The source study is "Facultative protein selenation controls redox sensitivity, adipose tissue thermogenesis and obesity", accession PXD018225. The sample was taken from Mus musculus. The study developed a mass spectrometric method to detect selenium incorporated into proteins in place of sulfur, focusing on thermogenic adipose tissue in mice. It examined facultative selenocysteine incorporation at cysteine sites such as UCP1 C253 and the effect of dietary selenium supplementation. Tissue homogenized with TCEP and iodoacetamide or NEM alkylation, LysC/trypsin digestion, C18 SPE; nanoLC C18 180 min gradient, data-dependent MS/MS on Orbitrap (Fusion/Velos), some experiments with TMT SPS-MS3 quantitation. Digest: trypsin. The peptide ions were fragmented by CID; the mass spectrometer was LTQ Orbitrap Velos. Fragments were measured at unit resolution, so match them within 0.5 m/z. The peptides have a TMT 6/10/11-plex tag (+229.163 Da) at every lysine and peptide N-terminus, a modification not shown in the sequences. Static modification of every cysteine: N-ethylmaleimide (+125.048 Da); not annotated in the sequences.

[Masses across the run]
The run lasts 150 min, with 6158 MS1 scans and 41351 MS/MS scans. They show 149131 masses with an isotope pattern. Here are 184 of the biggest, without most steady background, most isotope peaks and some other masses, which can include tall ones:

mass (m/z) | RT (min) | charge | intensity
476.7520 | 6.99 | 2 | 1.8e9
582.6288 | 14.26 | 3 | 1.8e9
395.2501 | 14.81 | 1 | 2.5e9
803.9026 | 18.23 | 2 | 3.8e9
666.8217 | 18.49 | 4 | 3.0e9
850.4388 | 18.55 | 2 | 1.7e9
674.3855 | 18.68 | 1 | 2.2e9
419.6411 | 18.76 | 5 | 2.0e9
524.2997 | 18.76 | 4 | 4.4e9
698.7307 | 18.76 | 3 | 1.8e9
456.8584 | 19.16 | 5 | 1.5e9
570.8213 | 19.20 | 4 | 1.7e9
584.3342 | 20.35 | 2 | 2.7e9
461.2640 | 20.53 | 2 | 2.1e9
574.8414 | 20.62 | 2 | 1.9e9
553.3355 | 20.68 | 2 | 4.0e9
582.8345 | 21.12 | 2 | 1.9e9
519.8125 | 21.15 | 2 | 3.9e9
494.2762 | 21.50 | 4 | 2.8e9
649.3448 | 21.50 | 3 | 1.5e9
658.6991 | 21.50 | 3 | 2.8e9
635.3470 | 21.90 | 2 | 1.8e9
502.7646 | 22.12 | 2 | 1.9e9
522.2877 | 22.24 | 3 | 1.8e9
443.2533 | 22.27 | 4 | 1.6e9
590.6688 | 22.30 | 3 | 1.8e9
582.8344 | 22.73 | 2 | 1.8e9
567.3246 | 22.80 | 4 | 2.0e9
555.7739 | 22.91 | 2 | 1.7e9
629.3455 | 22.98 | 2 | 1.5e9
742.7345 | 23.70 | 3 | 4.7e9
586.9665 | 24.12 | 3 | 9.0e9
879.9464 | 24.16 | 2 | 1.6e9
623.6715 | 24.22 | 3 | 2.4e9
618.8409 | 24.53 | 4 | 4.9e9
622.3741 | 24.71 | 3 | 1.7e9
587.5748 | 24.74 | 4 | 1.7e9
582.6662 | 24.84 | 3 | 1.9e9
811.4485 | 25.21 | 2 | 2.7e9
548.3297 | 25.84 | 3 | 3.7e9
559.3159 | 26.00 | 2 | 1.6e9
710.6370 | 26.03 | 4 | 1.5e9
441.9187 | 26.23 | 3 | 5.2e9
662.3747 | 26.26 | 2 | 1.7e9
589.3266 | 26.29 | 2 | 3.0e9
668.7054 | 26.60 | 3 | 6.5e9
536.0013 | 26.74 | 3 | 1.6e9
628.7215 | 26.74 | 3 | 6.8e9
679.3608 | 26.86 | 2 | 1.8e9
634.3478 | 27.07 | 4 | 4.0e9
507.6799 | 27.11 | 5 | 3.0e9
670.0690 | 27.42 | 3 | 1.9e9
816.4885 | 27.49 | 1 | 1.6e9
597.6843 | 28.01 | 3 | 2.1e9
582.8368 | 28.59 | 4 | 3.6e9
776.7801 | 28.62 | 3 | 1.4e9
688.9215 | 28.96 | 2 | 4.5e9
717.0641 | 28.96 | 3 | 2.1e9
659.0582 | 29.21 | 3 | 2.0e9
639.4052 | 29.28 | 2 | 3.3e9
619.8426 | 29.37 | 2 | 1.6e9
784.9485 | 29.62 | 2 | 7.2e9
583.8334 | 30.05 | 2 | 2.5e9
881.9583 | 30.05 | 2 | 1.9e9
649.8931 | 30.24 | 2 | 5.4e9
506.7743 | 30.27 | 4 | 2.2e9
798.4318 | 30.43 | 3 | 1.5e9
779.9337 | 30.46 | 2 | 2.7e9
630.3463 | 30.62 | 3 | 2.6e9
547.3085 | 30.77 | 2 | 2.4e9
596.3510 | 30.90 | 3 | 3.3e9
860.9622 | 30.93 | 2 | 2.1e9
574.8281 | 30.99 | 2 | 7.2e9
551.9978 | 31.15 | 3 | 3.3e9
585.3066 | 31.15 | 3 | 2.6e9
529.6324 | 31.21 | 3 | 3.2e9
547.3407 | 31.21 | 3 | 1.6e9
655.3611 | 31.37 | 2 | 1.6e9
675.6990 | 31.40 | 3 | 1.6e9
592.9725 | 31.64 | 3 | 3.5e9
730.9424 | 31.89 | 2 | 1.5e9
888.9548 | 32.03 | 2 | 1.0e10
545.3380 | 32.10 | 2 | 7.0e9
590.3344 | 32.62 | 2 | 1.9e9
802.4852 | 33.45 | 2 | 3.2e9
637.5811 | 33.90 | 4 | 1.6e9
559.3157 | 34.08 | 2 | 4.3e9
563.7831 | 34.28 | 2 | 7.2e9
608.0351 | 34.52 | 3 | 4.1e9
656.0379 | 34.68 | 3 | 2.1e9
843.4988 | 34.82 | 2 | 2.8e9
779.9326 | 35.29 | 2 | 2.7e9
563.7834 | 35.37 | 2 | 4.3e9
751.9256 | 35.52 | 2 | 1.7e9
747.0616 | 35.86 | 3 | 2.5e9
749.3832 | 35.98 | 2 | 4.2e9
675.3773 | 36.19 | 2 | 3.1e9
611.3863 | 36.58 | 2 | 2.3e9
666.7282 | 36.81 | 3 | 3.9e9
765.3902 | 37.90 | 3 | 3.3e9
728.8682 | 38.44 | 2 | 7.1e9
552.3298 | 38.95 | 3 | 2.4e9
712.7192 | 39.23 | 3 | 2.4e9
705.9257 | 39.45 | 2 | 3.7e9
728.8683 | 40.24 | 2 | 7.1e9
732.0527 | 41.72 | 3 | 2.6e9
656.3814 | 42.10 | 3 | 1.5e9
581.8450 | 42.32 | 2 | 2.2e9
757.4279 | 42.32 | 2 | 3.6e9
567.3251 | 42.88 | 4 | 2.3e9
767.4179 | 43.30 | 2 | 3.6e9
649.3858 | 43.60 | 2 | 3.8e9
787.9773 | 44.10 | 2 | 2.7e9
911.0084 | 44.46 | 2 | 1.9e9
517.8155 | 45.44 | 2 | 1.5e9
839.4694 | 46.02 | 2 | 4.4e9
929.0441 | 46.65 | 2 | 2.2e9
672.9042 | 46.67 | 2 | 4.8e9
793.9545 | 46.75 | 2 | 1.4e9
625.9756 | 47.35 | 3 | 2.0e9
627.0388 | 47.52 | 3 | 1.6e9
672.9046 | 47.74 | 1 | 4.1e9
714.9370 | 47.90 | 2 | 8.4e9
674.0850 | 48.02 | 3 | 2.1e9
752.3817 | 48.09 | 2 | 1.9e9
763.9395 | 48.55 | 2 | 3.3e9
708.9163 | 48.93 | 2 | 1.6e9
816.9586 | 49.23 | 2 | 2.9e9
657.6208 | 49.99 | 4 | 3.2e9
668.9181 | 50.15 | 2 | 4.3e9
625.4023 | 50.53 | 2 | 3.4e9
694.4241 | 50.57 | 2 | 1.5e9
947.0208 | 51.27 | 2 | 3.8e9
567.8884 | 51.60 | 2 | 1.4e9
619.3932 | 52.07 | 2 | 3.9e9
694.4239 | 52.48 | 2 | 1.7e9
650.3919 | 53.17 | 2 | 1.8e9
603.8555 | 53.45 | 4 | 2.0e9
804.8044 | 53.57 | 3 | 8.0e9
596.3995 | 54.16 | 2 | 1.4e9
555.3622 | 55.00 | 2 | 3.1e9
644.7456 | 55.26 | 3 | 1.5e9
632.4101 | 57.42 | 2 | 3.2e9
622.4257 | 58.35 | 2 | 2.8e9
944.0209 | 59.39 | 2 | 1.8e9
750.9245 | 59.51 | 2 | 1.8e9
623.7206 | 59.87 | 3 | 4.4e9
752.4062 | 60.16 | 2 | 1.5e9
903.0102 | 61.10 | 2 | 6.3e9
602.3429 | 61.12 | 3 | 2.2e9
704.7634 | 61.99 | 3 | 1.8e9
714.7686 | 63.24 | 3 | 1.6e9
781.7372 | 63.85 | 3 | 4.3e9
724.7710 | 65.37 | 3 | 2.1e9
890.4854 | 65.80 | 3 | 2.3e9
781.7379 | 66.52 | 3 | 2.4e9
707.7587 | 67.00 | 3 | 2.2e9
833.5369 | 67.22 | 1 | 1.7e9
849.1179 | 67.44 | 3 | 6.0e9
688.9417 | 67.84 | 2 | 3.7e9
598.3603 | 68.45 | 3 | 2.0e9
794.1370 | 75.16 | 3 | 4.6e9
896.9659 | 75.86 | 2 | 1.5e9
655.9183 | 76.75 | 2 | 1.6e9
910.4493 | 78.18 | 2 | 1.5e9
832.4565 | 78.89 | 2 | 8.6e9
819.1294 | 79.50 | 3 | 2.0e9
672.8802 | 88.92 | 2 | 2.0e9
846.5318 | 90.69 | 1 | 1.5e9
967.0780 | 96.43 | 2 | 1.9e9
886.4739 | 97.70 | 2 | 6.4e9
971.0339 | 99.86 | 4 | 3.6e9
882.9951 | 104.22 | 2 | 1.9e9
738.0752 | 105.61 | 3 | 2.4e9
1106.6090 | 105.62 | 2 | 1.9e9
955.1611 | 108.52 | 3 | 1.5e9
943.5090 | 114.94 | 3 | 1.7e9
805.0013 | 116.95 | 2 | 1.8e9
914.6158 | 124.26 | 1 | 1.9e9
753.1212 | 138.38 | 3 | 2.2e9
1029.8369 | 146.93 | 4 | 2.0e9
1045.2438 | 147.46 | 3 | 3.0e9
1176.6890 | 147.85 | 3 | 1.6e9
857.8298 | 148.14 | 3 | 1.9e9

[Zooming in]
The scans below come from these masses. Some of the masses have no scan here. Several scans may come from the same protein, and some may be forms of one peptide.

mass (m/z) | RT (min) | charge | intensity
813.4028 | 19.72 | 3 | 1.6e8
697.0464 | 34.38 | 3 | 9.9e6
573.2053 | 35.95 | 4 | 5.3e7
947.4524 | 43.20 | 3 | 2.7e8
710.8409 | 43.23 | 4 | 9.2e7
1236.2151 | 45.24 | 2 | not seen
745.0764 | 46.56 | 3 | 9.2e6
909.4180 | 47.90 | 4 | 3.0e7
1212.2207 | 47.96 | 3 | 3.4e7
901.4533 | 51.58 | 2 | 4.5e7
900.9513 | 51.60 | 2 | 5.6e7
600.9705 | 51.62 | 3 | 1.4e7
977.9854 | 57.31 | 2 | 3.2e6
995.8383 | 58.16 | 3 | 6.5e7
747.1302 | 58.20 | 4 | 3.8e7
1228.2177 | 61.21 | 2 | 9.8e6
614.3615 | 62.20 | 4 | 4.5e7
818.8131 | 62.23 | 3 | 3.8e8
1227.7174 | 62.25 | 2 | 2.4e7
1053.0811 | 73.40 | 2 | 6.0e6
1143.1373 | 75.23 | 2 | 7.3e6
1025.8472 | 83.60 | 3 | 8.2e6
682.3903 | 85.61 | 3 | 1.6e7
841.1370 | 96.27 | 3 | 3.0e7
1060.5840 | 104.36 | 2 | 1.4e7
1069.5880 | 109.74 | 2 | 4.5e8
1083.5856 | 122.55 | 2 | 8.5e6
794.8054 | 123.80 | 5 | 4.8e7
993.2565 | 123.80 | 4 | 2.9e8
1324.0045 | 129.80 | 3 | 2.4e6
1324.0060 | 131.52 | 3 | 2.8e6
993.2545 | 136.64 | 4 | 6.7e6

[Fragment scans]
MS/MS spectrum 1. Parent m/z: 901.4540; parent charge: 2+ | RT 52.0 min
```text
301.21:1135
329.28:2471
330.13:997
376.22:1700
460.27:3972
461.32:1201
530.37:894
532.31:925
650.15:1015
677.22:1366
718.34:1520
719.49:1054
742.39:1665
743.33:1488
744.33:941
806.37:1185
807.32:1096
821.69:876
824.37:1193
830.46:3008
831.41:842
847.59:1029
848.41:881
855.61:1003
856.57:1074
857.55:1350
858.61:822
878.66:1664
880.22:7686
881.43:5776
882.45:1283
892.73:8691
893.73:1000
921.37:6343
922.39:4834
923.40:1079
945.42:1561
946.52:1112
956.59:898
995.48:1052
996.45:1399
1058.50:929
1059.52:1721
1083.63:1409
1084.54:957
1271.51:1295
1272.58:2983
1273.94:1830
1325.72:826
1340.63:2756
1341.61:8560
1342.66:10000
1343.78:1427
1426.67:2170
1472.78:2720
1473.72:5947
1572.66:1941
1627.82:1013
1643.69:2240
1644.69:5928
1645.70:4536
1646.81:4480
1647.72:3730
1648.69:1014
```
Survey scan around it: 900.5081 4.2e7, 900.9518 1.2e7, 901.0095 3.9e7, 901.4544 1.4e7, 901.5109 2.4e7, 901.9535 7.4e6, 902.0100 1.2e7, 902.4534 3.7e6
Call: GNEFEDYCLK picked at isotope +1 (0.99)
Explained peaks: y1 = 376.22 | b3 = 530.37 | b4 = 677.22 | b5 = 806.37 | y4 = 880.22 | p-NH3 2+ = 892.73 | b6 = 921.37 | y5 = 995.48 | y7 = 1271.51

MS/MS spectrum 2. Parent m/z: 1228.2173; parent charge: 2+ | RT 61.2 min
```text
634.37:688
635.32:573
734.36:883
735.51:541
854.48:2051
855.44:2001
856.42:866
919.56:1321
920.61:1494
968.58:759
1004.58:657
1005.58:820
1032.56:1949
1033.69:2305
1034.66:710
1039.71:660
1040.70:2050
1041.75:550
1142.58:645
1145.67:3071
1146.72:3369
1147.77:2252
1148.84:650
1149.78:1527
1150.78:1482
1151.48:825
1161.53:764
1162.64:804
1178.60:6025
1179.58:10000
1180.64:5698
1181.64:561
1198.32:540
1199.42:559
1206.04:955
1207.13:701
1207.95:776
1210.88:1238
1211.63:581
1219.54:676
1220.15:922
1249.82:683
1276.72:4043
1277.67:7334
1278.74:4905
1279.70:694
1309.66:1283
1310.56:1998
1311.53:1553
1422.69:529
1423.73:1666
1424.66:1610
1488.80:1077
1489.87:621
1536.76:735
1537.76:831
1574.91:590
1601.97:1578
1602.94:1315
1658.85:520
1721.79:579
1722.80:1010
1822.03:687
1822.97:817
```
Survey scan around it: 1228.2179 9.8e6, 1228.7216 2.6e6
Call: FKGQILMPN[+0.9840]IGYGSNK (0.75); else FKGQILMPNIGYGSN[+0.9840]K (0.10)
Explained peaks under the best match: y4 = 634.37 | b2 = 734.36 | b2 iso1 = 735.51 | y6 = 854.48 | b4 = 919.56 | a5 = 1004.58 | b5 = 1032.56 | b6 = 1145.67 | y9-H2O = 1161.53 | y9-NH3 = 1162.64 | y9 = 1179.58 | y9 iso1 = 1180.64 | p-NH3 2+ = 1220.15 | b7 = 1276.72 | y10 = 1310.56 | y10 iso1 = 1311.53 | y11 = 1423.73 | y11 iso1 = 1424.66 | b9 = 1488.80 | b9 iso1 = 1489.87 | y12 = 1536.76 | y12 iso1 = 1537.76 | b10 = 1601.97 | b10 iso1 = 1602.94 | b11 = 1658.85 | y14 = 1721.79 | b12 = 1822.03 | b12 iso1 = 1822.97

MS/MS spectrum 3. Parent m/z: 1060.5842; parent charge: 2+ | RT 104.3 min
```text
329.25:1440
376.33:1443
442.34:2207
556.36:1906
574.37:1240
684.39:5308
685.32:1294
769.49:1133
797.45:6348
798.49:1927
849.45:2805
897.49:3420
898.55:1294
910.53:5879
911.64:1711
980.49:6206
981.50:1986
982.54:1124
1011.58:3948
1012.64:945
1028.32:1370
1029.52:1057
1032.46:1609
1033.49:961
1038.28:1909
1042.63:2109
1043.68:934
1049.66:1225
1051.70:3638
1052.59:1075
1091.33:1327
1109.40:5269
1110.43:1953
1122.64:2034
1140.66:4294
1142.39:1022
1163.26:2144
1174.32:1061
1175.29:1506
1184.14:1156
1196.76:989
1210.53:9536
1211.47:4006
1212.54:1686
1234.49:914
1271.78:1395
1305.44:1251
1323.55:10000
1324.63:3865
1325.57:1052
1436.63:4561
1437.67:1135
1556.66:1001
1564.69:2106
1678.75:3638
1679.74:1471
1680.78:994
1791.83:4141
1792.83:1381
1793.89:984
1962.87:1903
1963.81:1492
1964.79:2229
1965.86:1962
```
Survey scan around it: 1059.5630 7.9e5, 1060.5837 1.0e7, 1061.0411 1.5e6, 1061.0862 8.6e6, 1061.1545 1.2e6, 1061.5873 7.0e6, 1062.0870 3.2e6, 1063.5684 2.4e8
Call: VINQILTEMD[-18.0106]GMSTK (0.70); else VINQILTEMDGMST[-18.0106]K (0.10); else VINQILTEMDGMS[-18.0106]TK (0.05)
The fragments leave the site open.
Explained peaks under the best match: b1 = 329.25 | y1 = 376.33 | b2 = 442.34 | b3 = 556.36 | b4 = 684.39 | b4 iso1 = 685.32 | a5 = 769.49 | b5 = 797.45 | b5 iso1 = 798.49 | y6 = 849.45 | b6 = 910.53 | b6 iso1 = 911.64 | y7 = 980.49 | y7 iso1 = 981.50 | b7 = 1011.58 | b7 iso1 = 1012.64 | p-H2O 2+ = 1051.70 | y8 = 1109.40 | y8 iso1 = 1110.43 | b8-H2O = 1122.64 | b8 = 1140.66 | y9 = 1210.53 | y9 iso1 = 1211.47 | b9 = 1271.78 | y10 = 1323.55 | y10 iso1 = 1324.63 | y11 = 1436.63 | y11 iso1 = 1437.67 | b12 = 1556.66 | y12 = 1564.69 | y13 = 1678.75 | y13 iso1 = 1679.74 | y14 = 1791.83 | y14 iso1 = 1792.83

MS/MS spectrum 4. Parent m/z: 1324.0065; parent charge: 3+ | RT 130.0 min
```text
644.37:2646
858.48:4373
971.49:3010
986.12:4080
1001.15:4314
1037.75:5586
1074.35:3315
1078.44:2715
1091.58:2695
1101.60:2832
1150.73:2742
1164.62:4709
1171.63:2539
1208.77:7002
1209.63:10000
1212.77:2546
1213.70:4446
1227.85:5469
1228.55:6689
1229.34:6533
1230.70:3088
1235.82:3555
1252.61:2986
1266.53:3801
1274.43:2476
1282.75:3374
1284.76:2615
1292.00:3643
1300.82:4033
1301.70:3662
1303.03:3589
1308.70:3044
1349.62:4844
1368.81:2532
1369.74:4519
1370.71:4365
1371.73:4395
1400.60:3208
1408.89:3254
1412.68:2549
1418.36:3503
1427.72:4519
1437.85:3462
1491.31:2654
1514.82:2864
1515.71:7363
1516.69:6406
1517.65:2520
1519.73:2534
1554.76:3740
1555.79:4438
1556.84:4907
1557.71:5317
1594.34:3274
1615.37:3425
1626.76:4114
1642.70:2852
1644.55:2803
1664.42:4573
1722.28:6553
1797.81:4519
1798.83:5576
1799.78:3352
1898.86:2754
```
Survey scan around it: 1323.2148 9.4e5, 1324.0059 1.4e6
Call: LADDVDLEQVANETHGHVGADLAALCSEAALQAIR (0.90)
Explained peaks: b4 = 644.37 | b6 = 858.48 | b7 = 971.49 | b17 2+ = 1037.75 | b18-H2O 2+ or b18-NH3 2+ = 1078.44 | b21 2+ = 1208.77 | b9 = 1228.55 | b23 2+ = 1300.82 | y26 2+ = 1371.73 | y28-H2O 2+ = 1491.31 | y14 = 1554.76 | y14 iso1 = 1555.79 | y29 2+ = 1556.84 | y17 = 1797.81 | y17 iso1 = 1798.83 | b34 2+ = 1898.86

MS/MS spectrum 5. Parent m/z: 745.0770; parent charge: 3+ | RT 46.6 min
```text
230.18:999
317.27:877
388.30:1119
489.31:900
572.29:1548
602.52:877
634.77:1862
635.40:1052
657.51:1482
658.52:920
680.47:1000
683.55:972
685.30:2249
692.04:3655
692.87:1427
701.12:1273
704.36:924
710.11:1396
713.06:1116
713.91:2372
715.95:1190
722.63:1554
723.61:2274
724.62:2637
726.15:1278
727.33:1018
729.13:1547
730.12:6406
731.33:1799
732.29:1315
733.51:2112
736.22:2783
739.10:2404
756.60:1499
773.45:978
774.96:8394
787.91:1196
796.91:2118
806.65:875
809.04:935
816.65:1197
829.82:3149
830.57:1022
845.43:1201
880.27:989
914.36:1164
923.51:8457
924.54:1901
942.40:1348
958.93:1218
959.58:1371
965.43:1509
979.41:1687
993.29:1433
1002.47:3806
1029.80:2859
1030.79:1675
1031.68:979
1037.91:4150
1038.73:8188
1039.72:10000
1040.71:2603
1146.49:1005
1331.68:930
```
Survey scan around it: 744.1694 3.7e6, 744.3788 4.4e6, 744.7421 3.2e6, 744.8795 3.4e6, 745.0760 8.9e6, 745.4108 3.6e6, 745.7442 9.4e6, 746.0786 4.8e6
Call: SAPSIPKENFSCLTR (0.99)
Explained peaks: b1 = 317.27 | b2 = 388.30 | b4 = 572.29 | b8 2+ = 634.77 | b5 = 685.30 | b9 2+ = 692.04 | y5 = 704.36 | p-H2O 3+ = 739.10 | b10-H2O 2+ = 756.60 | y10 2+ = 774.96 | b11 2+ = 809.04 | y14 2+ = 958.93 | y7 = 965.43 | b13 2+ = 979.41

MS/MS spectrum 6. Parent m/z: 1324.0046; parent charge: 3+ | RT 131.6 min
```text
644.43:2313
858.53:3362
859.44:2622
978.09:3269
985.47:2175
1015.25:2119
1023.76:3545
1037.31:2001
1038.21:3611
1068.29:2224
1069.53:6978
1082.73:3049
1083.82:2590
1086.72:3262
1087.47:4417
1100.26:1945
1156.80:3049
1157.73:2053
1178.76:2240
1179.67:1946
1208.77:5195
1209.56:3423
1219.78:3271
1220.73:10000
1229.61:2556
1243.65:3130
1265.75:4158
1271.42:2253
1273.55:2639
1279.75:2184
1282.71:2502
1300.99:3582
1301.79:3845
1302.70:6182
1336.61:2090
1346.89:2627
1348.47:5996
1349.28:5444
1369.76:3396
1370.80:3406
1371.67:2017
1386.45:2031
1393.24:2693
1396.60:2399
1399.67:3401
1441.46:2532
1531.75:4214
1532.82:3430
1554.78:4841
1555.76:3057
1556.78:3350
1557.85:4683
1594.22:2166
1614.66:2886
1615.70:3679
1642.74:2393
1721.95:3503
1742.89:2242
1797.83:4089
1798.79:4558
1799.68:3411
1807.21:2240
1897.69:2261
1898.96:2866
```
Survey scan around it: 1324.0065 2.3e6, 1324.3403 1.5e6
The same precursor as scan 4, but 2 min later. The peaks in common include that scan's b4, b6, b21 2+, b23 2+, y14, y17 and y29 2+.
Call: LADDVDLEQVANETHGHVGADLAALCSEAALQAIR (0.90)
Explained peaks: b4 = 644.43 | b6 = 858.53 | b17 2+ or y20-H2O 2+ = 1037.31 | b18 2+ = 1087.47 | b21 2+ = 1208.77 | y23 2+ = 1229.61 | y11-NH3 = 1282.71 | b23 2+ = 1300.99 | b24 2+ = 1336.61 | y12 = 1370.80 | y14 = 1554.78 | y14 iso1 = 1555.76 | y29 2+ = 1556.78 | b28 2+ or y30 2+ = 1614.66 | b14 = 1742.89 | y17 = 1797.83 | y17 iso1 = 1798.79

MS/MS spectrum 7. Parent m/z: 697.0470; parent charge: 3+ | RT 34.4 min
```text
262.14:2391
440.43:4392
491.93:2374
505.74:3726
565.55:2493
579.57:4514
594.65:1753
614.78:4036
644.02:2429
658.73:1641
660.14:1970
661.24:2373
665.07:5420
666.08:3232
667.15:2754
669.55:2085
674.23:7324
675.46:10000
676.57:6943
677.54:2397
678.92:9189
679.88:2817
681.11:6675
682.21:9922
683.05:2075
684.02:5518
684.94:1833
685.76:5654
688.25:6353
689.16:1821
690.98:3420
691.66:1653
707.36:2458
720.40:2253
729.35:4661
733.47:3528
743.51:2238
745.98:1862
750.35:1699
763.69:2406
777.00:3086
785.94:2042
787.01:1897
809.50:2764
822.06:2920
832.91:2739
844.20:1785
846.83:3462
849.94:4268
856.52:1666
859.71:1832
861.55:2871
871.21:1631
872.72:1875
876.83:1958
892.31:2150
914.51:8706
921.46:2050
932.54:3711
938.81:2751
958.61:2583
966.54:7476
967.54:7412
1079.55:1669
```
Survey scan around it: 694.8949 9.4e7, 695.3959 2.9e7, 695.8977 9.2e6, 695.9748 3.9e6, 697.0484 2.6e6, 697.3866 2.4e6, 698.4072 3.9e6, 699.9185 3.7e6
Call: KYEMFAQTLQQ[+0.9840]SR (0.95)
Explained peaks: y2 = 262.14 | b3 2+ = 440.43 | b4 2+ = 505.74 | b5 2+ = 579.57 | b6 2+ = 614.78 | b7 2+ = 678.92 | b8-H2O 2+ = 720.40 | b8 2+ = 729.35 | y6 = 733.47 | b2 = 750.35 | b9 2+ = 785.94 | b10 2+ = 849.94 | y7 or b3-H2O = 861.55 | b11 2+ = 914.51 | y8 = 932.54 | y9 = 1079.55

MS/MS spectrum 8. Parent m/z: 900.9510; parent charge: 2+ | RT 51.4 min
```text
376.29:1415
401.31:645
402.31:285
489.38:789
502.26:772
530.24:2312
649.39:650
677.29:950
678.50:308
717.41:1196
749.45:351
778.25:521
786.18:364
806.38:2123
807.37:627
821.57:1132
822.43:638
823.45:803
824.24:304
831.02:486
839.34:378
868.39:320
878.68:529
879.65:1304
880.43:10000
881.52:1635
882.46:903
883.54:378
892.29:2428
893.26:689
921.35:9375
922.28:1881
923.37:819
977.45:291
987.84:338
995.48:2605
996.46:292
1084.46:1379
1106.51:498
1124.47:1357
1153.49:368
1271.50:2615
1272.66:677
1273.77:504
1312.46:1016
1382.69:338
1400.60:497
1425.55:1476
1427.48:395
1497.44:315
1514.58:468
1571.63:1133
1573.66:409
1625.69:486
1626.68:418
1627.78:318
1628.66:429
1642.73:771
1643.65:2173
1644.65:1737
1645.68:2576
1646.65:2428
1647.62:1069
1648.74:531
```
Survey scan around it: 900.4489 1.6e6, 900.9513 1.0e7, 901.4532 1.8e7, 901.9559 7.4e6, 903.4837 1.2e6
Call: GNEFEDYCLK (0.99)
Explained peaks: y1 = 376.29 | b2 = 401.31 | y2 = 489.38 | a3 = 502.26 | b3 = 530.24 | a4 = 649.39 | b4 = 677.29 | y3 = 717.41 | b5 = 806.38 | b5 iso1 = 807.37 | y4 = 880.43 | y4 iso1 = 881.52 | b6 = 921.35 | b6 iso1 = 922.28 | y5-H2O = 977.45 | y5 = 995.48 | y5 iso1 = 996.46 | b7 = 1084.46 | y6-H2O = 1106.51 | y6 = 1124.47 | y7 = 1271.50 | y7 iso1 = 1272.66 | b8 = 1312.46 | y8-H2O = 1382.69 | y8 = 1400.60 | b9 = 1425.55 | y9 = 1514.58

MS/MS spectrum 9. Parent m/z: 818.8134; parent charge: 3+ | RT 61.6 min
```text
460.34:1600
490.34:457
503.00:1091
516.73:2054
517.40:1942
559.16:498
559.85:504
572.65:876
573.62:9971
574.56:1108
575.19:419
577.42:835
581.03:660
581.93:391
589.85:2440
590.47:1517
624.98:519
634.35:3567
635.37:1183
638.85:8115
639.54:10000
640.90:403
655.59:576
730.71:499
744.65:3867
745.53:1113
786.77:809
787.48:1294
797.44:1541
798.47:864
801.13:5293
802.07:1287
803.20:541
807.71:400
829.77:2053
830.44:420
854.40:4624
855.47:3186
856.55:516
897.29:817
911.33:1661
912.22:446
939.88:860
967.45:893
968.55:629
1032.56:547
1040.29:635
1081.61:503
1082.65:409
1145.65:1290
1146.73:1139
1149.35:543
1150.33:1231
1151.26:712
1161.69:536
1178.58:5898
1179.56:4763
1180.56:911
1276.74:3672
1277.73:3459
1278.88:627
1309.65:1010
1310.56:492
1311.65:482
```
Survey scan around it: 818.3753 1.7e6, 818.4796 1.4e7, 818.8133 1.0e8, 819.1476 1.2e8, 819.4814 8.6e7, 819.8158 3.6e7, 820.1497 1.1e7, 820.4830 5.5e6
Call: FKGQILMPNIGYGSNK (0.99)
Explained peaks: b4 2+ = 460.34 | y2 = 490.34 | b5 2+ = 516.73 | b6 2+ = 573.62 | y3 = 577.42 | y9 2+ = 589.85 | y4 = 634.35 | y4 iso1 = 635.37 | b7 2+ = 638.85 | y10 2+ = 655.59 | b9 2+ = 744.65 | y5 = 797.44 | y5 iso1 = 798.47 | b10 2+ = 801.13 | b11 2+ = 829.77 | y6 = 854.40 | y6 iso1 = 855.47 | b12 2+ = 911.33 | b13 2+ = 939.88 | y7 = 967.45 | y7 iso1 = 968.55 | b5 = 1032.56 | y8 = 1081.61 | y8 iso1 = 1082.65 | b6 = 1145.65 | b6 iso1 = 1146.73 | y9 = 1178.58 | y9 iso1 = 1179.56 | b7 = 1276.74 | b7 iso1 = 1277.73 | y10 = 1309.65 | y10 iso1 = 1310.56

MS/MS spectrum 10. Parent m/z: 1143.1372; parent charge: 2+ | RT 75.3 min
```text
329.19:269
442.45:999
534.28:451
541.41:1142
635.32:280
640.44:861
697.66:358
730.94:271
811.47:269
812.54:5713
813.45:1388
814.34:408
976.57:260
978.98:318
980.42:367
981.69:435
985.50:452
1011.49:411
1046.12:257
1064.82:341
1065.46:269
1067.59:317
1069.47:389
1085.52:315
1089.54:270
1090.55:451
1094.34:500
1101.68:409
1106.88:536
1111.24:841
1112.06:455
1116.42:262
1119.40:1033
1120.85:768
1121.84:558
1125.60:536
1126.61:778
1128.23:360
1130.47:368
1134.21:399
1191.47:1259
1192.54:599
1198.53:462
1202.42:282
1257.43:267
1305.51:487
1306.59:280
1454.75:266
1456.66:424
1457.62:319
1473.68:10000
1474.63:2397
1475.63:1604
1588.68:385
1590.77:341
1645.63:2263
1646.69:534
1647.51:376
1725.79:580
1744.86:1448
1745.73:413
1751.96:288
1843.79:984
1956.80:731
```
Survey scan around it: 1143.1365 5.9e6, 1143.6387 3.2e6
Call: VIVVGN[+0.9840]PANTNCLTASK (0.95)
Explained peaks: b1 = 329.19 | b2 = 442.45 | y3 = 534.28 | b3 = 541.41 | y4 = 635.32 | b4 = 640.44 | b6 = 812.54 | b6 iso1 = 813.45 | y6 = 976.57 | y16 2+ = 978.98 | b8 = 980.42 | y7 = 1090.55 | b9 = 1094.34 | p-H2O 2+ = 1134.21 | y8 = 1191.47 | y8 iso1 = 1192.54 | y9 = 1305.51 | y9 iso1 = 1306.59 | y11-NH3 = 1456.66 | y11-NH3 iso1 = 1457.62 | y11 = 1473.68 | y11 iso1 = 1474.63 | y12 = 1588.68 | y13 = 1645.63 | y13 iso1 = 1646.69 | y14 = 1744.86 | y14 iso1 = 1745.73 | b14 = 1751.96 | y15 = 1843.79 | y16 = 1956.80

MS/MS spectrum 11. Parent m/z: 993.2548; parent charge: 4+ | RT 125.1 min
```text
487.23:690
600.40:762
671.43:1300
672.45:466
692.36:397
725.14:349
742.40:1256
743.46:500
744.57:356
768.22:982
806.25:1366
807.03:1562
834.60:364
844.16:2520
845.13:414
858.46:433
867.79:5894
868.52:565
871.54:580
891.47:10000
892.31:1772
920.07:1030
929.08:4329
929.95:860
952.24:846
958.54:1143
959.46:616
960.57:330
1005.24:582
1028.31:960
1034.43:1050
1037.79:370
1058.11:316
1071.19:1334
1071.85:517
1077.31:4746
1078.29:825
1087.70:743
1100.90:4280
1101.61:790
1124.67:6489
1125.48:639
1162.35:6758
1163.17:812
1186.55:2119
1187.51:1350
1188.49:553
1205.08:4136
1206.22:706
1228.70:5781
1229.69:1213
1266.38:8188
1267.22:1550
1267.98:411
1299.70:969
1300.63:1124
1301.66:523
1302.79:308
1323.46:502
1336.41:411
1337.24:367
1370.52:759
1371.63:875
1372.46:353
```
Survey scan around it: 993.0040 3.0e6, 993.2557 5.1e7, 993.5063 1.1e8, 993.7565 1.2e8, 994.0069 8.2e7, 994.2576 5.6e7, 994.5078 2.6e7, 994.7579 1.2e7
Same neutral mass as scan 6, in a different charge state, but 6 min earlier. The peaks in common include that scan's b6, b23 2+ and b24 2+.
Call: LADDVDLEQVANETHGHVGADLAALCSEAALQAIR (0.99)
Explained peaks: y4 = 487.23 | y5 = 600.40 | y6 = 671.43 | y6 iso1 = 672.45 | y7 = 742.40 | b21 3+ = 806.25 | b6 = 858.46 | b23 3+ = 867.79 | y8 = 871.54 | b24 3+ = 891.47 | b25 3+ = 929.08 | y9 = 958.54 | y9 iso1 = 959.46 | b29 3+ = 1100.90 | b30 3+ = 1124.67 | b31 3+ = 1162.35 | y10 = 1186.55 | y10 iso1 = 1187.51 | b32 3+ = 1205.08 | b9 = 1228.70 | b34 3+ = 1266.38 | y11 = 1299.70 | b23 2+ = 1300.63 | b24 2+ = 1336.41 | y26 2+ = 1371.63

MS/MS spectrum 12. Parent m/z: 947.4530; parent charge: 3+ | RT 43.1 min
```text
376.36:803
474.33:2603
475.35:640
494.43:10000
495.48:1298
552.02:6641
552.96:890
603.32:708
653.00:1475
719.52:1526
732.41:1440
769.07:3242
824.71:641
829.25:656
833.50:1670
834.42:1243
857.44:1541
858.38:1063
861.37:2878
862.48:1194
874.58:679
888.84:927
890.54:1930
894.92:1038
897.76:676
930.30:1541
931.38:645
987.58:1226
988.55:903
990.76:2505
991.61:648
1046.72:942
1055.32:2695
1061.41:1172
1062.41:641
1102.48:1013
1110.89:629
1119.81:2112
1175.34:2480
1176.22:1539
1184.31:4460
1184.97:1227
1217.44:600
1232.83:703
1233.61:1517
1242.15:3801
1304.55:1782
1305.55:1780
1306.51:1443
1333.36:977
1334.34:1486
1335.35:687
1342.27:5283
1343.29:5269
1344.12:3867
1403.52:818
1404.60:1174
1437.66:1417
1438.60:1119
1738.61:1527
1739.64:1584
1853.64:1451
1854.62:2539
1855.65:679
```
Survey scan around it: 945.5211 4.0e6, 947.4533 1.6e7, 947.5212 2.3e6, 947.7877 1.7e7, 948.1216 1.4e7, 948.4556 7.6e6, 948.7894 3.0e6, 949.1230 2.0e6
Call: EDEEESLNEVGYDDIGGCRK (0.99)
Explained peaks: y1 = 376.36 | b2 = 474.33 | b2 iso1 = 475.35 | y6 2+ = 494.43 | y7 2+ = 552.02 | b3 = 603.32 | b9 2+ = 653.00 | y10 2+ = 719.52 | b4 = 732.41 | y11 2+ = 769.07 | y12 2+ = 833.50 | y5-NH3 = 857.44 | y5-NH3 iso1 = 858.38 | b5 = 861.37 | b5 iso1 = 862.48 | y5 = 874.58 | y13 2+ = 890.54 | b6-H2O = 930.30 | b6-H2O iso1 = 931.38 | y6 = 987.58 | y6 iso1 = 988.55 | y15 2+ = 990.76 | y16 2+ = 1055.32 | b7 = 1061.41 | b7 iso1 = 1062.41 | y7 = 1102.48 | y17 2+ = 1119.81 | b8 or y18-H2O 2+ = 1175.34 | y18 2+ = 1184.31 | y8 = 1217.44 | b9 = 1304.55 | b9 iso1 = 1305.55 | b10 = 1403.52 | y10 = 1437.66 | y10 iso1 = 1438.60 | b13 = 1738.61 | b13 iso1 = 1739.64 | b14 = 1853.64

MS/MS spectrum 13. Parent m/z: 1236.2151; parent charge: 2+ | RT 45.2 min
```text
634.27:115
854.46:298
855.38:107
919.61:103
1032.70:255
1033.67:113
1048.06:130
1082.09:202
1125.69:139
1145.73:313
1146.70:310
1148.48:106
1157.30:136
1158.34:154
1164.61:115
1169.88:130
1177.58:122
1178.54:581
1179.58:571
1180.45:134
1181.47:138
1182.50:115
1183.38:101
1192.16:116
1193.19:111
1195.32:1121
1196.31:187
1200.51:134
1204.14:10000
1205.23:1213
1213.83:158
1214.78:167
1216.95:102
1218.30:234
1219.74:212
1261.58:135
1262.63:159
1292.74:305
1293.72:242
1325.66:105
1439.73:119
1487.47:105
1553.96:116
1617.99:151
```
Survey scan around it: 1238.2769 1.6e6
Call: FKGQILM[+15.9949]PNIGYGSNK picked at isotope +1 (0.85)
Explained peaks: y6 = 854.46 | y6 iso1 = 855.38 | b5 = 1032.70 | b5 iso1 = 1033.67 | b6 = 1145.73 | y9 = 1178.54 | b7 = 1292.74 | b7 iso1 = 1293.72

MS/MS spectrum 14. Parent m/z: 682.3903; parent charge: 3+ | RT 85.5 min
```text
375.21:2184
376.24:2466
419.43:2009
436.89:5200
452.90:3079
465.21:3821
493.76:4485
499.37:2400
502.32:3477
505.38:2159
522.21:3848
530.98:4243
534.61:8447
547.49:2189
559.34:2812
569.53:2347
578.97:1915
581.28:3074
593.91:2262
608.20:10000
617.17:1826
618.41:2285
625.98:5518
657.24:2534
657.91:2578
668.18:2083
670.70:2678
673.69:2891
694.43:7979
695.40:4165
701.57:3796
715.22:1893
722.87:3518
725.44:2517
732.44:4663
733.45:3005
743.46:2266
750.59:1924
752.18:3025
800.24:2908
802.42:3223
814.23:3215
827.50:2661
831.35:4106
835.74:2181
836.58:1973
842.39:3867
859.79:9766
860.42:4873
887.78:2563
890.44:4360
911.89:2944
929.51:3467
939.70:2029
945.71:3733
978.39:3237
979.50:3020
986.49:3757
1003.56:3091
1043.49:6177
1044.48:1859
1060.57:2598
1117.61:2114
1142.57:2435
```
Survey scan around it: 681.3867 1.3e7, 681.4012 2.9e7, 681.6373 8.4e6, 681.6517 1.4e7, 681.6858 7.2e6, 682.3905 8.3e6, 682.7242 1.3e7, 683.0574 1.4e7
Call: ITHIPLYFVNAQFPR (0.99)
Explained peaks: y3 = 419.43 | b6 2+ = 452.90 | b7 2+ or y13 3+ = 534.61 | y4 = 547.49 | b3 = 581.28 | b8 2+ = 608.20 | y5 = 618.41 | b9 2+ = 657.24 | b4 = 694.43 | b4 iso1 = 695.40 | y6-NH3 = 715.22 | y6 = 732.44 | b12 2+ = 814.23 | y7 = 831.35 | b13 2+ = 887.78 | y8 = 978.39

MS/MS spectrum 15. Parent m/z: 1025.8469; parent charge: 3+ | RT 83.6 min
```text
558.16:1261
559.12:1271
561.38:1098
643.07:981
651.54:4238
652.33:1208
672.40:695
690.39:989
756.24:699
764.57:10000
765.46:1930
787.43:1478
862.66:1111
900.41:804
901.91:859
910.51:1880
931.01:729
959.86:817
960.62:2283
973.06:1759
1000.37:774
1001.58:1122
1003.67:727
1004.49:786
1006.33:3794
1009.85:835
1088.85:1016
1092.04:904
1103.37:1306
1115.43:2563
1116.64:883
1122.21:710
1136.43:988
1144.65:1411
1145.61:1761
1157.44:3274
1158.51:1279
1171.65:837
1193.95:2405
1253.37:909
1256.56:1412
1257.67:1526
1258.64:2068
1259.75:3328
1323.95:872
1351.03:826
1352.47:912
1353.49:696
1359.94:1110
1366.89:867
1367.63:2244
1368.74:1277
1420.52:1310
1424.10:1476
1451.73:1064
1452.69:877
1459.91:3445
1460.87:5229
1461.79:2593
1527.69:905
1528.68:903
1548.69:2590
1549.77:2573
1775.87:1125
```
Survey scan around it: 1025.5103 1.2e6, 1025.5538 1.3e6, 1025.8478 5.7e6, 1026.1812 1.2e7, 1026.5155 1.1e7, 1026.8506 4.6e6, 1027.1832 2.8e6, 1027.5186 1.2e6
Call: LSECLQEVYEPEWPGRDEANK (0.99)
Explained peaks: b3 = 559.12 | y3 = 561.38 | y9 2+ = 651.54 | y4-H2O = 672.40 | y4 = 690.39 | y11 2+ = 764.57 | b4 or y5-H2O = 787.43 | b5 = 900.41 | y13 2+ = 910.51 | y14 2+ = 959.86 | y16 2+ = 1088.85 | y8 = 1115.43 | b7 = 1157.44 | b7 iso1 = 1158.51 | b17 2+ = 1193.95 | b8 = 1256.56 | y19 2+ = 1323.95 | b20 2+ = 1351.03 | y20 2+ = 1367.63 | y11 = 1527.69 | y11 iso1 = 1528.68 | b10 = 1548.69 | b10 iso1 = 1549.77

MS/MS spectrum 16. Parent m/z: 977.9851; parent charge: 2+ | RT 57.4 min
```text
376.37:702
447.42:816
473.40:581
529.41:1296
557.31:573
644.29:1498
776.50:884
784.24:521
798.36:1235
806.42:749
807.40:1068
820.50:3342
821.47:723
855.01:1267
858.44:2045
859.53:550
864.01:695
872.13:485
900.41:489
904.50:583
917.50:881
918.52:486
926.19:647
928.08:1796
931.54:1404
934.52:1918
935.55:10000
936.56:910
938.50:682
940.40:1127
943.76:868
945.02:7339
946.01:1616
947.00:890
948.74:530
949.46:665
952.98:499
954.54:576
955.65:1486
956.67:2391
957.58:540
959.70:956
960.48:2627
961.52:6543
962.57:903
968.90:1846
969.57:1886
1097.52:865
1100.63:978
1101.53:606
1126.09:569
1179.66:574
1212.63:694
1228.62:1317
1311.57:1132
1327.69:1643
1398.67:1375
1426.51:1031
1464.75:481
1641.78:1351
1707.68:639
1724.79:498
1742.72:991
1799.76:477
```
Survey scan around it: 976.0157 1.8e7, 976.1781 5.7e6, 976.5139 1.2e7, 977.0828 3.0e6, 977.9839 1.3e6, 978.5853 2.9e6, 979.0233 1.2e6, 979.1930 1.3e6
Compared with scan 6, this peptide measures about 2015.04 Da lighter. The peaks in common include scan 6's b4, b6 and b14.
Call: LADDVDLEQVANETHG (0.99)
Explained peaks: b3 = 529.41 | y5 = 557.31 | b4 = 644.29 | b6 = 858.44 | b6 iso1 = 859.53 | b15 2+ = 940.40 | b7-NH3 = 954.54 | p-H2O 2+ = 968.90 | y10 = 1097.52 | b8 = 1100.63 | b8 iso1 = 1101.53 | y11 = 1212.63 | b9 = 1228.62 | y12 = 1311.57 | b10 = 1327.69 | b11 = 1398.67 | y13 = 1426.51 | b13 = 1641.78 | b14-H2O = 1724.79 | b14 = 1742.72

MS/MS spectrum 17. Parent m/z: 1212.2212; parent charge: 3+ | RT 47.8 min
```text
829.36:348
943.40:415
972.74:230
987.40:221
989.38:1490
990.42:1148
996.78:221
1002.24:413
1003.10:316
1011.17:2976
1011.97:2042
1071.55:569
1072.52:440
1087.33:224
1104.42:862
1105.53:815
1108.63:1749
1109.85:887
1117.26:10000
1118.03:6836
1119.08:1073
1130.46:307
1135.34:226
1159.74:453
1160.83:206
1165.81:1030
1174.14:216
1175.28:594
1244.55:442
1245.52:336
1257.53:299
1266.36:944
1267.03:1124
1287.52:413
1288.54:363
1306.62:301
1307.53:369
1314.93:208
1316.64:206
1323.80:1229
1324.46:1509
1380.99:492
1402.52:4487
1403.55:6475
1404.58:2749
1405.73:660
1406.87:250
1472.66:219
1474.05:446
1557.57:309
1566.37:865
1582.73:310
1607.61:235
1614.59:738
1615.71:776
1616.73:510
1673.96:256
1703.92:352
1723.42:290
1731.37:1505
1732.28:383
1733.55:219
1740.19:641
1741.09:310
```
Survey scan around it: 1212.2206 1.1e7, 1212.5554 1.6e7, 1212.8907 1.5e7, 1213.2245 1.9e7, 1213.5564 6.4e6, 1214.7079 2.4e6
Call: LECELESEDPDKGGNESDDLANGETGGDR (0.90)
Explained peaks: b4 = 829.36 | y10 = 989.38 | y10 iso1 = 990.42 | y18 2+ = 1011.17 | b6 = 1071.55 | b6 iso1 = 1072.52 | y11 = 1104.42 | y20 2+ = 1117.26 | y21-H2O 2+ or y21-NH3 2+ = 1165.81 | b18 2+ = 1266.36 | b8 = 1287.52 | y13 = 1306.62 | b19 2+ = 1323.80 | b9 = 1402.52 | y25 2+ = 1403.55 | b22 2+ = 1472.66 | b11 = 1614.59 | b11 iso1 = 1615.71

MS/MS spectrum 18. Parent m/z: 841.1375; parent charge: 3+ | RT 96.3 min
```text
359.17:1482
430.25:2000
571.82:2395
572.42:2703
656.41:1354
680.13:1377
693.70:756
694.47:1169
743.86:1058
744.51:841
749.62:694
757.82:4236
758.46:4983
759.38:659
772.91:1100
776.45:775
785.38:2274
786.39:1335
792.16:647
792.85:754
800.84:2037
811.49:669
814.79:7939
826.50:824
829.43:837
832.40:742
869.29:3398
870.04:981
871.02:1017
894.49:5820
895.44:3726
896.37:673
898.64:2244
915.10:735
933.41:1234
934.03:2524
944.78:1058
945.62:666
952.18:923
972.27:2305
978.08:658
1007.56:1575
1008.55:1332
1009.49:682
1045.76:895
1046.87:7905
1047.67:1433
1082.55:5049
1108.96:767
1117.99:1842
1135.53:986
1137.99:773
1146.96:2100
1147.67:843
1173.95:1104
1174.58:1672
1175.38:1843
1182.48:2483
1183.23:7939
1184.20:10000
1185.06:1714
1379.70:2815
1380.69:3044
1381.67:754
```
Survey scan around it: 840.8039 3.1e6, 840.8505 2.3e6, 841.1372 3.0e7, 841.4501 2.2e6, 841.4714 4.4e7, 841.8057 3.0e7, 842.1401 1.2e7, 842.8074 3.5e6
Call: EAPEEKPFQLPAFFSGLR (0.99)
Explained peaks: b1 = 359.17 | b2 = 430.25 | b6 2+ = 571.82 | b4 = 656.41 | b9 2+ = 757.82 | b5 = 785.38 | b5 iso1 = 786.39 | b10 2+ = 814.79 | y13 2+ = 869.29 | y8 = 894.49 | y8 iso1 = 895.44 | b12 2+ = 898.64 | y14 2+ = 933.41 | b13 2+ = 972.27 | y9 = 1007.56 | b14 2+ = 1045.76 | y16 2+ = 1046.87 | y17 2+ = 1082.55 | b16 2+ = 1117.99 | y10 = 1135.53 | b17 2+ = 1174.58 | y12 = 1379.70 | y12 iso1 = 1380.69

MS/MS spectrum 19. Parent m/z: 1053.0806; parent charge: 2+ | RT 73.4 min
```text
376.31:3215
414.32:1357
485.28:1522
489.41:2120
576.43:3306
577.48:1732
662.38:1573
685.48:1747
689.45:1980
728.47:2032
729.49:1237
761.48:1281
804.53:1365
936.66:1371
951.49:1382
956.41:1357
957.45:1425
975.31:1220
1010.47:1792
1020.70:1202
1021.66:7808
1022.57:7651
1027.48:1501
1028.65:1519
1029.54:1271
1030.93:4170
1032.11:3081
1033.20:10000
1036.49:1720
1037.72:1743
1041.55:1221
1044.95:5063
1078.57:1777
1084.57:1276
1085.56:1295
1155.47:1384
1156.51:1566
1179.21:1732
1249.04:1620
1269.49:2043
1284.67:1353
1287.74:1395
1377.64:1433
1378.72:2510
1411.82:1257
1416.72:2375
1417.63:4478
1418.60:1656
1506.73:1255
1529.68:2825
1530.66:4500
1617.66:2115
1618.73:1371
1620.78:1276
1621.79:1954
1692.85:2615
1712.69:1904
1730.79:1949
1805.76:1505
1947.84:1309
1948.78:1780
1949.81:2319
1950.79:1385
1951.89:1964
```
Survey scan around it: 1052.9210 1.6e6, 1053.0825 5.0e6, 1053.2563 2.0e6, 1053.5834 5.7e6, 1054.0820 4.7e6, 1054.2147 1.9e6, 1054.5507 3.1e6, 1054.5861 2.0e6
Call: AIANECQANFISIK (0.99)
Explained peaks: y1 = 376.31 | b2 = 414.32 | b3 = 485.28 | y2 = 489.41 | y3 = 576.43 | y4 or y9 2+ = 689.45 | b5 = 728.47 | b5 iso1 = 729.49 | b6 = 956.41 | y7 = 1021.66 | p-NH3 2+ = 1044.95 | b7 = 1084.57 | b8 = 1155.47 | b9 = 1269.49 | y9 = 1377.64 | b10 = 1416.72 | y10 = 1506.73 | b11 = 1529.68 | y11 = 1620.78

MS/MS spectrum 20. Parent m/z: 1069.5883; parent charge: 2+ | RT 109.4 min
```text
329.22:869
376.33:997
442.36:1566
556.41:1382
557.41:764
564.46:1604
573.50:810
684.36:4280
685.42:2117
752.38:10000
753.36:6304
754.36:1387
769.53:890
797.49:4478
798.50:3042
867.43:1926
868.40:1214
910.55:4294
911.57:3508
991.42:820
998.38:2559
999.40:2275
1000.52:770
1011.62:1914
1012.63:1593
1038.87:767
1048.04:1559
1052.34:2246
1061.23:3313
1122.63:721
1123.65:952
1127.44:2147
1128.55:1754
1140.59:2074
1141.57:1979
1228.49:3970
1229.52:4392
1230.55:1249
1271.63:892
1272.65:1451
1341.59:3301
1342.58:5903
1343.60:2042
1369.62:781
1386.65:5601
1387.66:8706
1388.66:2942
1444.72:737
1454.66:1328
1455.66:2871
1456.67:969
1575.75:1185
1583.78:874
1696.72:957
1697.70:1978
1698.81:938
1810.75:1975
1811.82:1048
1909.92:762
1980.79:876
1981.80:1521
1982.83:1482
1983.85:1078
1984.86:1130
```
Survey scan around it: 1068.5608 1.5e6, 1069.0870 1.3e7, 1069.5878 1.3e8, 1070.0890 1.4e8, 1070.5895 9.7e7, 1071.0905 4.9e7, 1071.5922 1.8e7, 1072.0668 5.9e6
Call: VINQILTEMDGMSTK (0.99)
Explained peaks: b1 = 329.22 | y1 = 376.33 | b2 = 442.36 | b3 = 556.41 | y8 2+ or y3 = 564.46 | b4 = 684.36 | b4 iso1 = 685.42 | y5 = 752.38 | y5 iso1 = 753.36 | a5 = 769.53 | b5 = 797.49 | y6 = 867.43 | y6 iso1 = 868.40 | b6 = 910.55 | y7 = 998.38 | b7 = 1011.62 | b8-H2O = 1122.63 | b8-NH3 = 1123.65 | y8 = 1127.44 | y8 iso1 = 1128.55 | b8 = 1140.59 | y9 = 1228.49 | b9 = 1271.63 | y10 = 1341.59 | b10-NH3 = 1369.62 | b10 = 1386.65 | y11 = 1454.66 | y13 = 1696.72

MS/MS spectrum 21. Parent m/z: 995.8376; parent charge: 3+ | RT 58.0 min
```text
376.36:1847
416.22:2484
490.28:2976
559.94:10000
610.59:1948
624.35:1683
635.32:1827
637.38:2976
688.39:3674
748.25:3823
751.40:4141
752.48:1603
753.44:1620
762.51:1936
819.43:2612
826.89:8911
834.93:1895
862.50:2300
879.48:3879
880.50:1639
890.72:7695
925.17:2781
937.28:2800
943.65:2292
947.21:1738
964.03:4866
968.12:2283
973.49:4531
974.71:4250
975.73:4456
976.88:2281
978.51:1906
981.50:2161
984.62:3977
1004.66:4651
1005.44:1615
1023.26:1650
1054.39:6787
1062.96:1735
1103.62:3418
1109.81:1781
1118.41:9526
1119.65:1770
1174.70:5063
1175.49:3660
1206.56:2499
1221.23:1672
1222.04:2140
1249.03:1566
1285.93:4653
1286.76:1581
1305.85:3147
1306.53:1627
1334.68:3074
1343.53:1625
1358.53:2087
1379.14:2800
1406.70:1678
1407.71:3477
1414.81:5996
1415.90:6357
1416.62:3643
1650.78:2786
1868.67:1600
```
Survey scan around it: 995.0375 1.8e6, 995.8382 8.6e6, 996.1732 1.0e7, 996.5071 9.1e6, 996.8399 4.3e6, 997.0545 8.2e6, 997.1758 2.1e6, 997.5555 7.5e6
Call: ADETKDEQFEQCVQNFNK (0.99)
Explained peaks: y1 = 376.36 | b2 = 416.22 | y2 = 490.28 | b6 2+ = 559.94 | b7 2+ = 624.35 | y3 = 637.38 | b8 2+ = 688.39 | y4 = 751.40 | y4 iso1 = 752.48 | b10 2+ = 826.89 | y5-NH3 = 862.50 | y5 = 879.48 | y5 iso1 = 880.50 | b11 2+ = 890.72 | y6 = 978.51 | b12 2+ = 1004.66 | b13 2+ = 1054.39 | b14 2+ or b6 = 1118.41 | y7 = 1206.56 | y15 2+ = 1221.23 | b16 2+ = 1249.03 | y16 2+ = 1285.93 | b17 2+ = 1305.85 | y8 = 1334.68 | y17 2+ = 1343.53 | b8-NH3 = 1358.53

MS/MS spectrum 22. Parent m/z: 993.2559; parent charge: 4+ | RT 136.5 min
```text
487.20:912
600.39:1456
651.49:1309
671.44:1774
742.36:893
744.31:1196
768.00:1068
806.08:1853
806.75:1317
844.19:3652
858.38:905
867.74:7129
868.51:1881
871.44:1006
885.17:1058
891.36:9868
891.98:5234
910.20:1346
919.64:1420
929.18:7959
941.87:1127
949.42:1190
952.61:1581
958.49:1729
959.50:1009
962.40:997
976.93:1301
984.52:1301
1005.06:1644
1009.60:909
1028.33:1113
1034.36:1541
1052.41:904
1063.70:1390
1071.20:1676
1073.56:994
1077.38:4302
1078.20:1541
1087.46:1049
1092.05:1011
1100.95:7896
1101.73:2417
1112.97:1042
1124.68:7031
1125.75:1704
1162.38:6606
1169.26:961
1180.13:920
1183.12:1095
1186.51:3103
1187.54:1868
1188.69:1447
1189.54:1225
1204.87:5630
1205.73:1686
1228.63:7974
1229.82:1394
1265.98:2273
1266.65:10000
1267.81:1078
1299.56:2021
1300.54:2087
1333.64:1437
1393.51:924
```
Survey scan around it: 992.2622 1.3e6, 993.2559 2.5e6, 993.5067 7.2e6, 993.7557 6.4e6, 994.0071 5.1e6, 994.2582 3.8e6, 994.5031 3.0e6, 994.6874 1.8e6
The same neutral mass as scan 4, in a different charge state, but 6 min later. Shared peaks include scan 4's b6, b9 and b23 2+.
Call: LADDVDLEQVANETHGHVGADLAALCSEAALQAIR (0.99)
Explained peaks: y4 = 487.20 | y5 = 600.39 | y6 = 671.44 | y7 = 742.36 | b19 3+ = 744.31 | b20 3+ = 768.00 | b22 3+ = 844.19 | b6 = 858.38 | b23 3+ = 867.74 | y8 = 871.44 | b24 3+ = 891.36 | b25 3+ = 929.18 | y18 2+ = 949.42 | y9 = 958.49 | y9 iso1 = 959.50 | b26 3+ = 1005.06 | y10 = 1186.51 | y10 iso1 = 1187.54 | b32 3+ = 1204.87 | b9 = 1228.63 | y11 = 1299.56 | b23 2+ = 1300.54

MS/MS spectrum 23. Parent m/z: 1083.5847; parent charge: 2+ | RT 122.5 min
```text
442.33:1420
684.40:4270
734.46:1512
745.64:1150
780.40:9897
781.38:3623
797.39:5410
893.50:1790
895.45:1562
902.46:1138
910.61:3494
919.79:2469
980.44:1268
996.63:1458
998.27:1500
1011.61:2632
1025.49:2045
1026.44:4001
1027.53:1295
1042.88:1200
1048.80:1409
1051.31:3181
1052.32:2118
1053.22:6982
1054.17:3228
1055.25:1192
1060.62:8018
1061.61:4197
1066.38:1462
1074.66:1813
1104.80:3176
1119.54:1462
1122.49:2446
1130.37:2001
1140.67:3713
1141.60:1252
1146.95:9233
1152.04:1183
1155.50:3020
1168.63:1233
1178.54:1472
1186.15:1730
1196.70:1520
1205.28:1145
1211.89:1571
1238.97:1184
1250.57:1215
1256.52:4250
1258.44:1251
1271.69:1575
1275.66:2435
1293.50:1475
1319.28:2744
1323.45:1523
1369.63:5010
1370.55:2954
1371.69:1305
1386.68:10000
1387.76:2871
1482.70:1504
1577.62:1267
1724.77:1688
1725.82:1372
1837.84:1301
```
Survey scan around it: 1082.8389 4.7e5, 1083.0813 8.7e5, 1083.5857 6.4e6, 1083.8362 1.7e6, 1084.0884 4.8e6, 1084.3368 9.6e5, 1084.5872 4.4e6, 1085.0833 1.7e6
Compared with scan 20, the neutral mass is about 27.99 Da heavier. Recurring here: scan 20's b2, b4, b5, b6, b7, b8, b9 and b10. Moved by the same mass: that scan's y5 to 780.40, y6 to 895.45, y7 to 1026.44, y8 to 1155.50, y9 to 1256.52.
Call: VINQILTEMDGMS[+27.9949]TK (0.55); else VINQILTEMDGMST[+27.9949]K (0.30)
The fragments leave the site open.
Explained peaks under the best match: b2 = 442.33 | b4 = 684.40 | y5 = 780.40 | y5 iso1 = 781.38 | b5 = 797.39 | b6-NH3 = 893.50 | y6 = 895.45 | b6 = 910.61 | b7 = 1011.61 | y7 = 1026.44 | y7 iso1 = 1027.53 | p-H2O 2+ = 1074.66 | b8 = 1140.67 | b8 iso1 = 1141.60 | y8 = 1155.50 | y9 = 1256.52 | b9 = 1271.69 | y10 = 1369.63 | y10 iso1 = 1370.55 | b10 = 1386.68 | b10 iso1 = 1387.76 | y11 = 1482.70 | y13 = 1724.77 | y13 iso1 = 1725.82 | y14 = 1837.84

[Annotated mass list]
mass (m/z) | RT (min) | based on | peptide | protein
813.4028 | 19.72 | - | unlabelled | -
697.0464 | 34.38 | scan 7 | KYEMFAQTLQQ[+0.9840]SR | Vcp
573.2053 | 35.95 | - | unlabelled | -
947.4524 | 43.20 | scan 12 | EDEEESLNEVGYDDIGGCRK | Vcp
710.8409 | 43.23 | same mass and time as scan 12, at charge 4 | EDEEESLNEVGYDDIGGCRK | Vcp
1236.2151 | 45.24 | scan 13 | FKGQILM[+15.9949]PNIGYGSNK picked at isotope +1 | Rpl32
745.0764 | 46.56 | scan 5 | SAPSIPKENFSCLTR | Mdh1
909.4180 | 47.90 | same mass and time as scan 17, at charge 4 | LECELESEDPDKGGNESDDLANGETGGDR | Mia3
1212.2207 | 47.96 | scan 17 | LECELESEDPDKGGNESDDLANGETGGDR | Mia3
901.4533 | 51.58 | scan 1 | GNEFEDYCLK picked at isotope +1 | Ddx6
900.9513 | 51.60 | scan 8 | GNEFEDYCLK | Ddx6
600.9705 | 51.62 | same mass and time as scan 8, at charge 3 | GNEFEDYCLK | Ddx6
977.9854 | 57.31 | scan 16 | LADDVDLEQVANETHG | Vcp
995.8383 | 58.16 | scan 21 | ADETKDEQFEQCVQNFNK | Bin1
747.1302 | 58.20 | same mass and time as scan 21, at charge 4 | ADETKDEQFEQCVQNFNK | Bin1
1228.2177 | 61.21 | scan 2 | FKGQILMPN[+0.9840]IGYGSNK (uncertain) | Rpl32
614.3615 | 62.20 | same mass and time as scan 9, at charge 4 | FKGQILMPNIGYGSNK | Rpl32
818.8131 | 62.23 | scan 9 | FKGQILMPNIGYGSNK | Rpl32
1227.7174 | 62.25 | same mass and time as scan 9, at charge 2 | FKGQILMPNIGYGSNK | Rpl32
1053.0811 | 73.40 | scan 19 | AIANECQANFISIK | Vcp
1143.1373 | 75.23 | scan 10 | VIVVGN[+0.9840]PANTNCLTASK | Mdh1
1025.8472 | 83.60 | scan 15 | LSECLQEVYEPEWPGRDEANK | Bin1
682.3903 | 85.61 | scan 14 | ITHIPLYFVNAQFPR | Aaas
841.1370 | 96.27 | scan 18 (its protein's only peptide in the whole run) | EAPEEKPFQLPAFFSGLR | Fmn1 (rests on one peptide)
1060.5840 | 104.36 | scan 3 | VINQILTEMD[-18.0106]GMSTK (site uncertain) | Vcp
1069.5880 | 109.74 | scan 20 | VINQILTEMDGMSTK | Vcp
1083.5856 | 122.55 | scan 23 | VINQILTEMDGMS[+27.9949]TK (site uncertain) | Vcp
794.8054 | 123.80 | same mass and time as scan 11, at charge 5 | LADDVDLEQVANETHGHVGADLAALCSEAALQAIR | Vcp
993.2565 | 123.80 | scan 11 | LADDVDLEQVANETHGHVGADLAALCSEAALQAIR | Vcp
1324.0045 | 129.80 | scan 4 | LADDVDLEQVANETHGHVGADLAALCSEAALQAIR | Vcp
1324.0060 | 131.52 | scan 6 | LADDVDLEQVANETHGHVGADLAALCSEAALQAIR | Vcp
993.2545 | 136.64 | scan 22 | LADDVDLEQVANETHGHVGADLAALCSEAALQAIR | Vcp

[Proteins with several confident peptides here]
- Scans 3, 4, 6, 7, 11, 12, 16, 19, 20, 22 and 23: 6 peptides of Transitional endoplasmic reticulum ATPase (Vcp, Q01853). These scans cover residues 192-211, 390-424, 530-543, 600-614 and 754-766 of its 806 residues.
- Scans 5 and 10: 2 peptides of Malate dehydrogenase, cytoplasmic (Mdh1, P14152). These scans cover residues 126-157 of its 334 residues.
- Scans 15 and 21: 2 peptides of Myc box-dependent-interacting protein 1 (Bin1, O08539). These scans cover residues 36-53 and 82-102 of its 588 residues.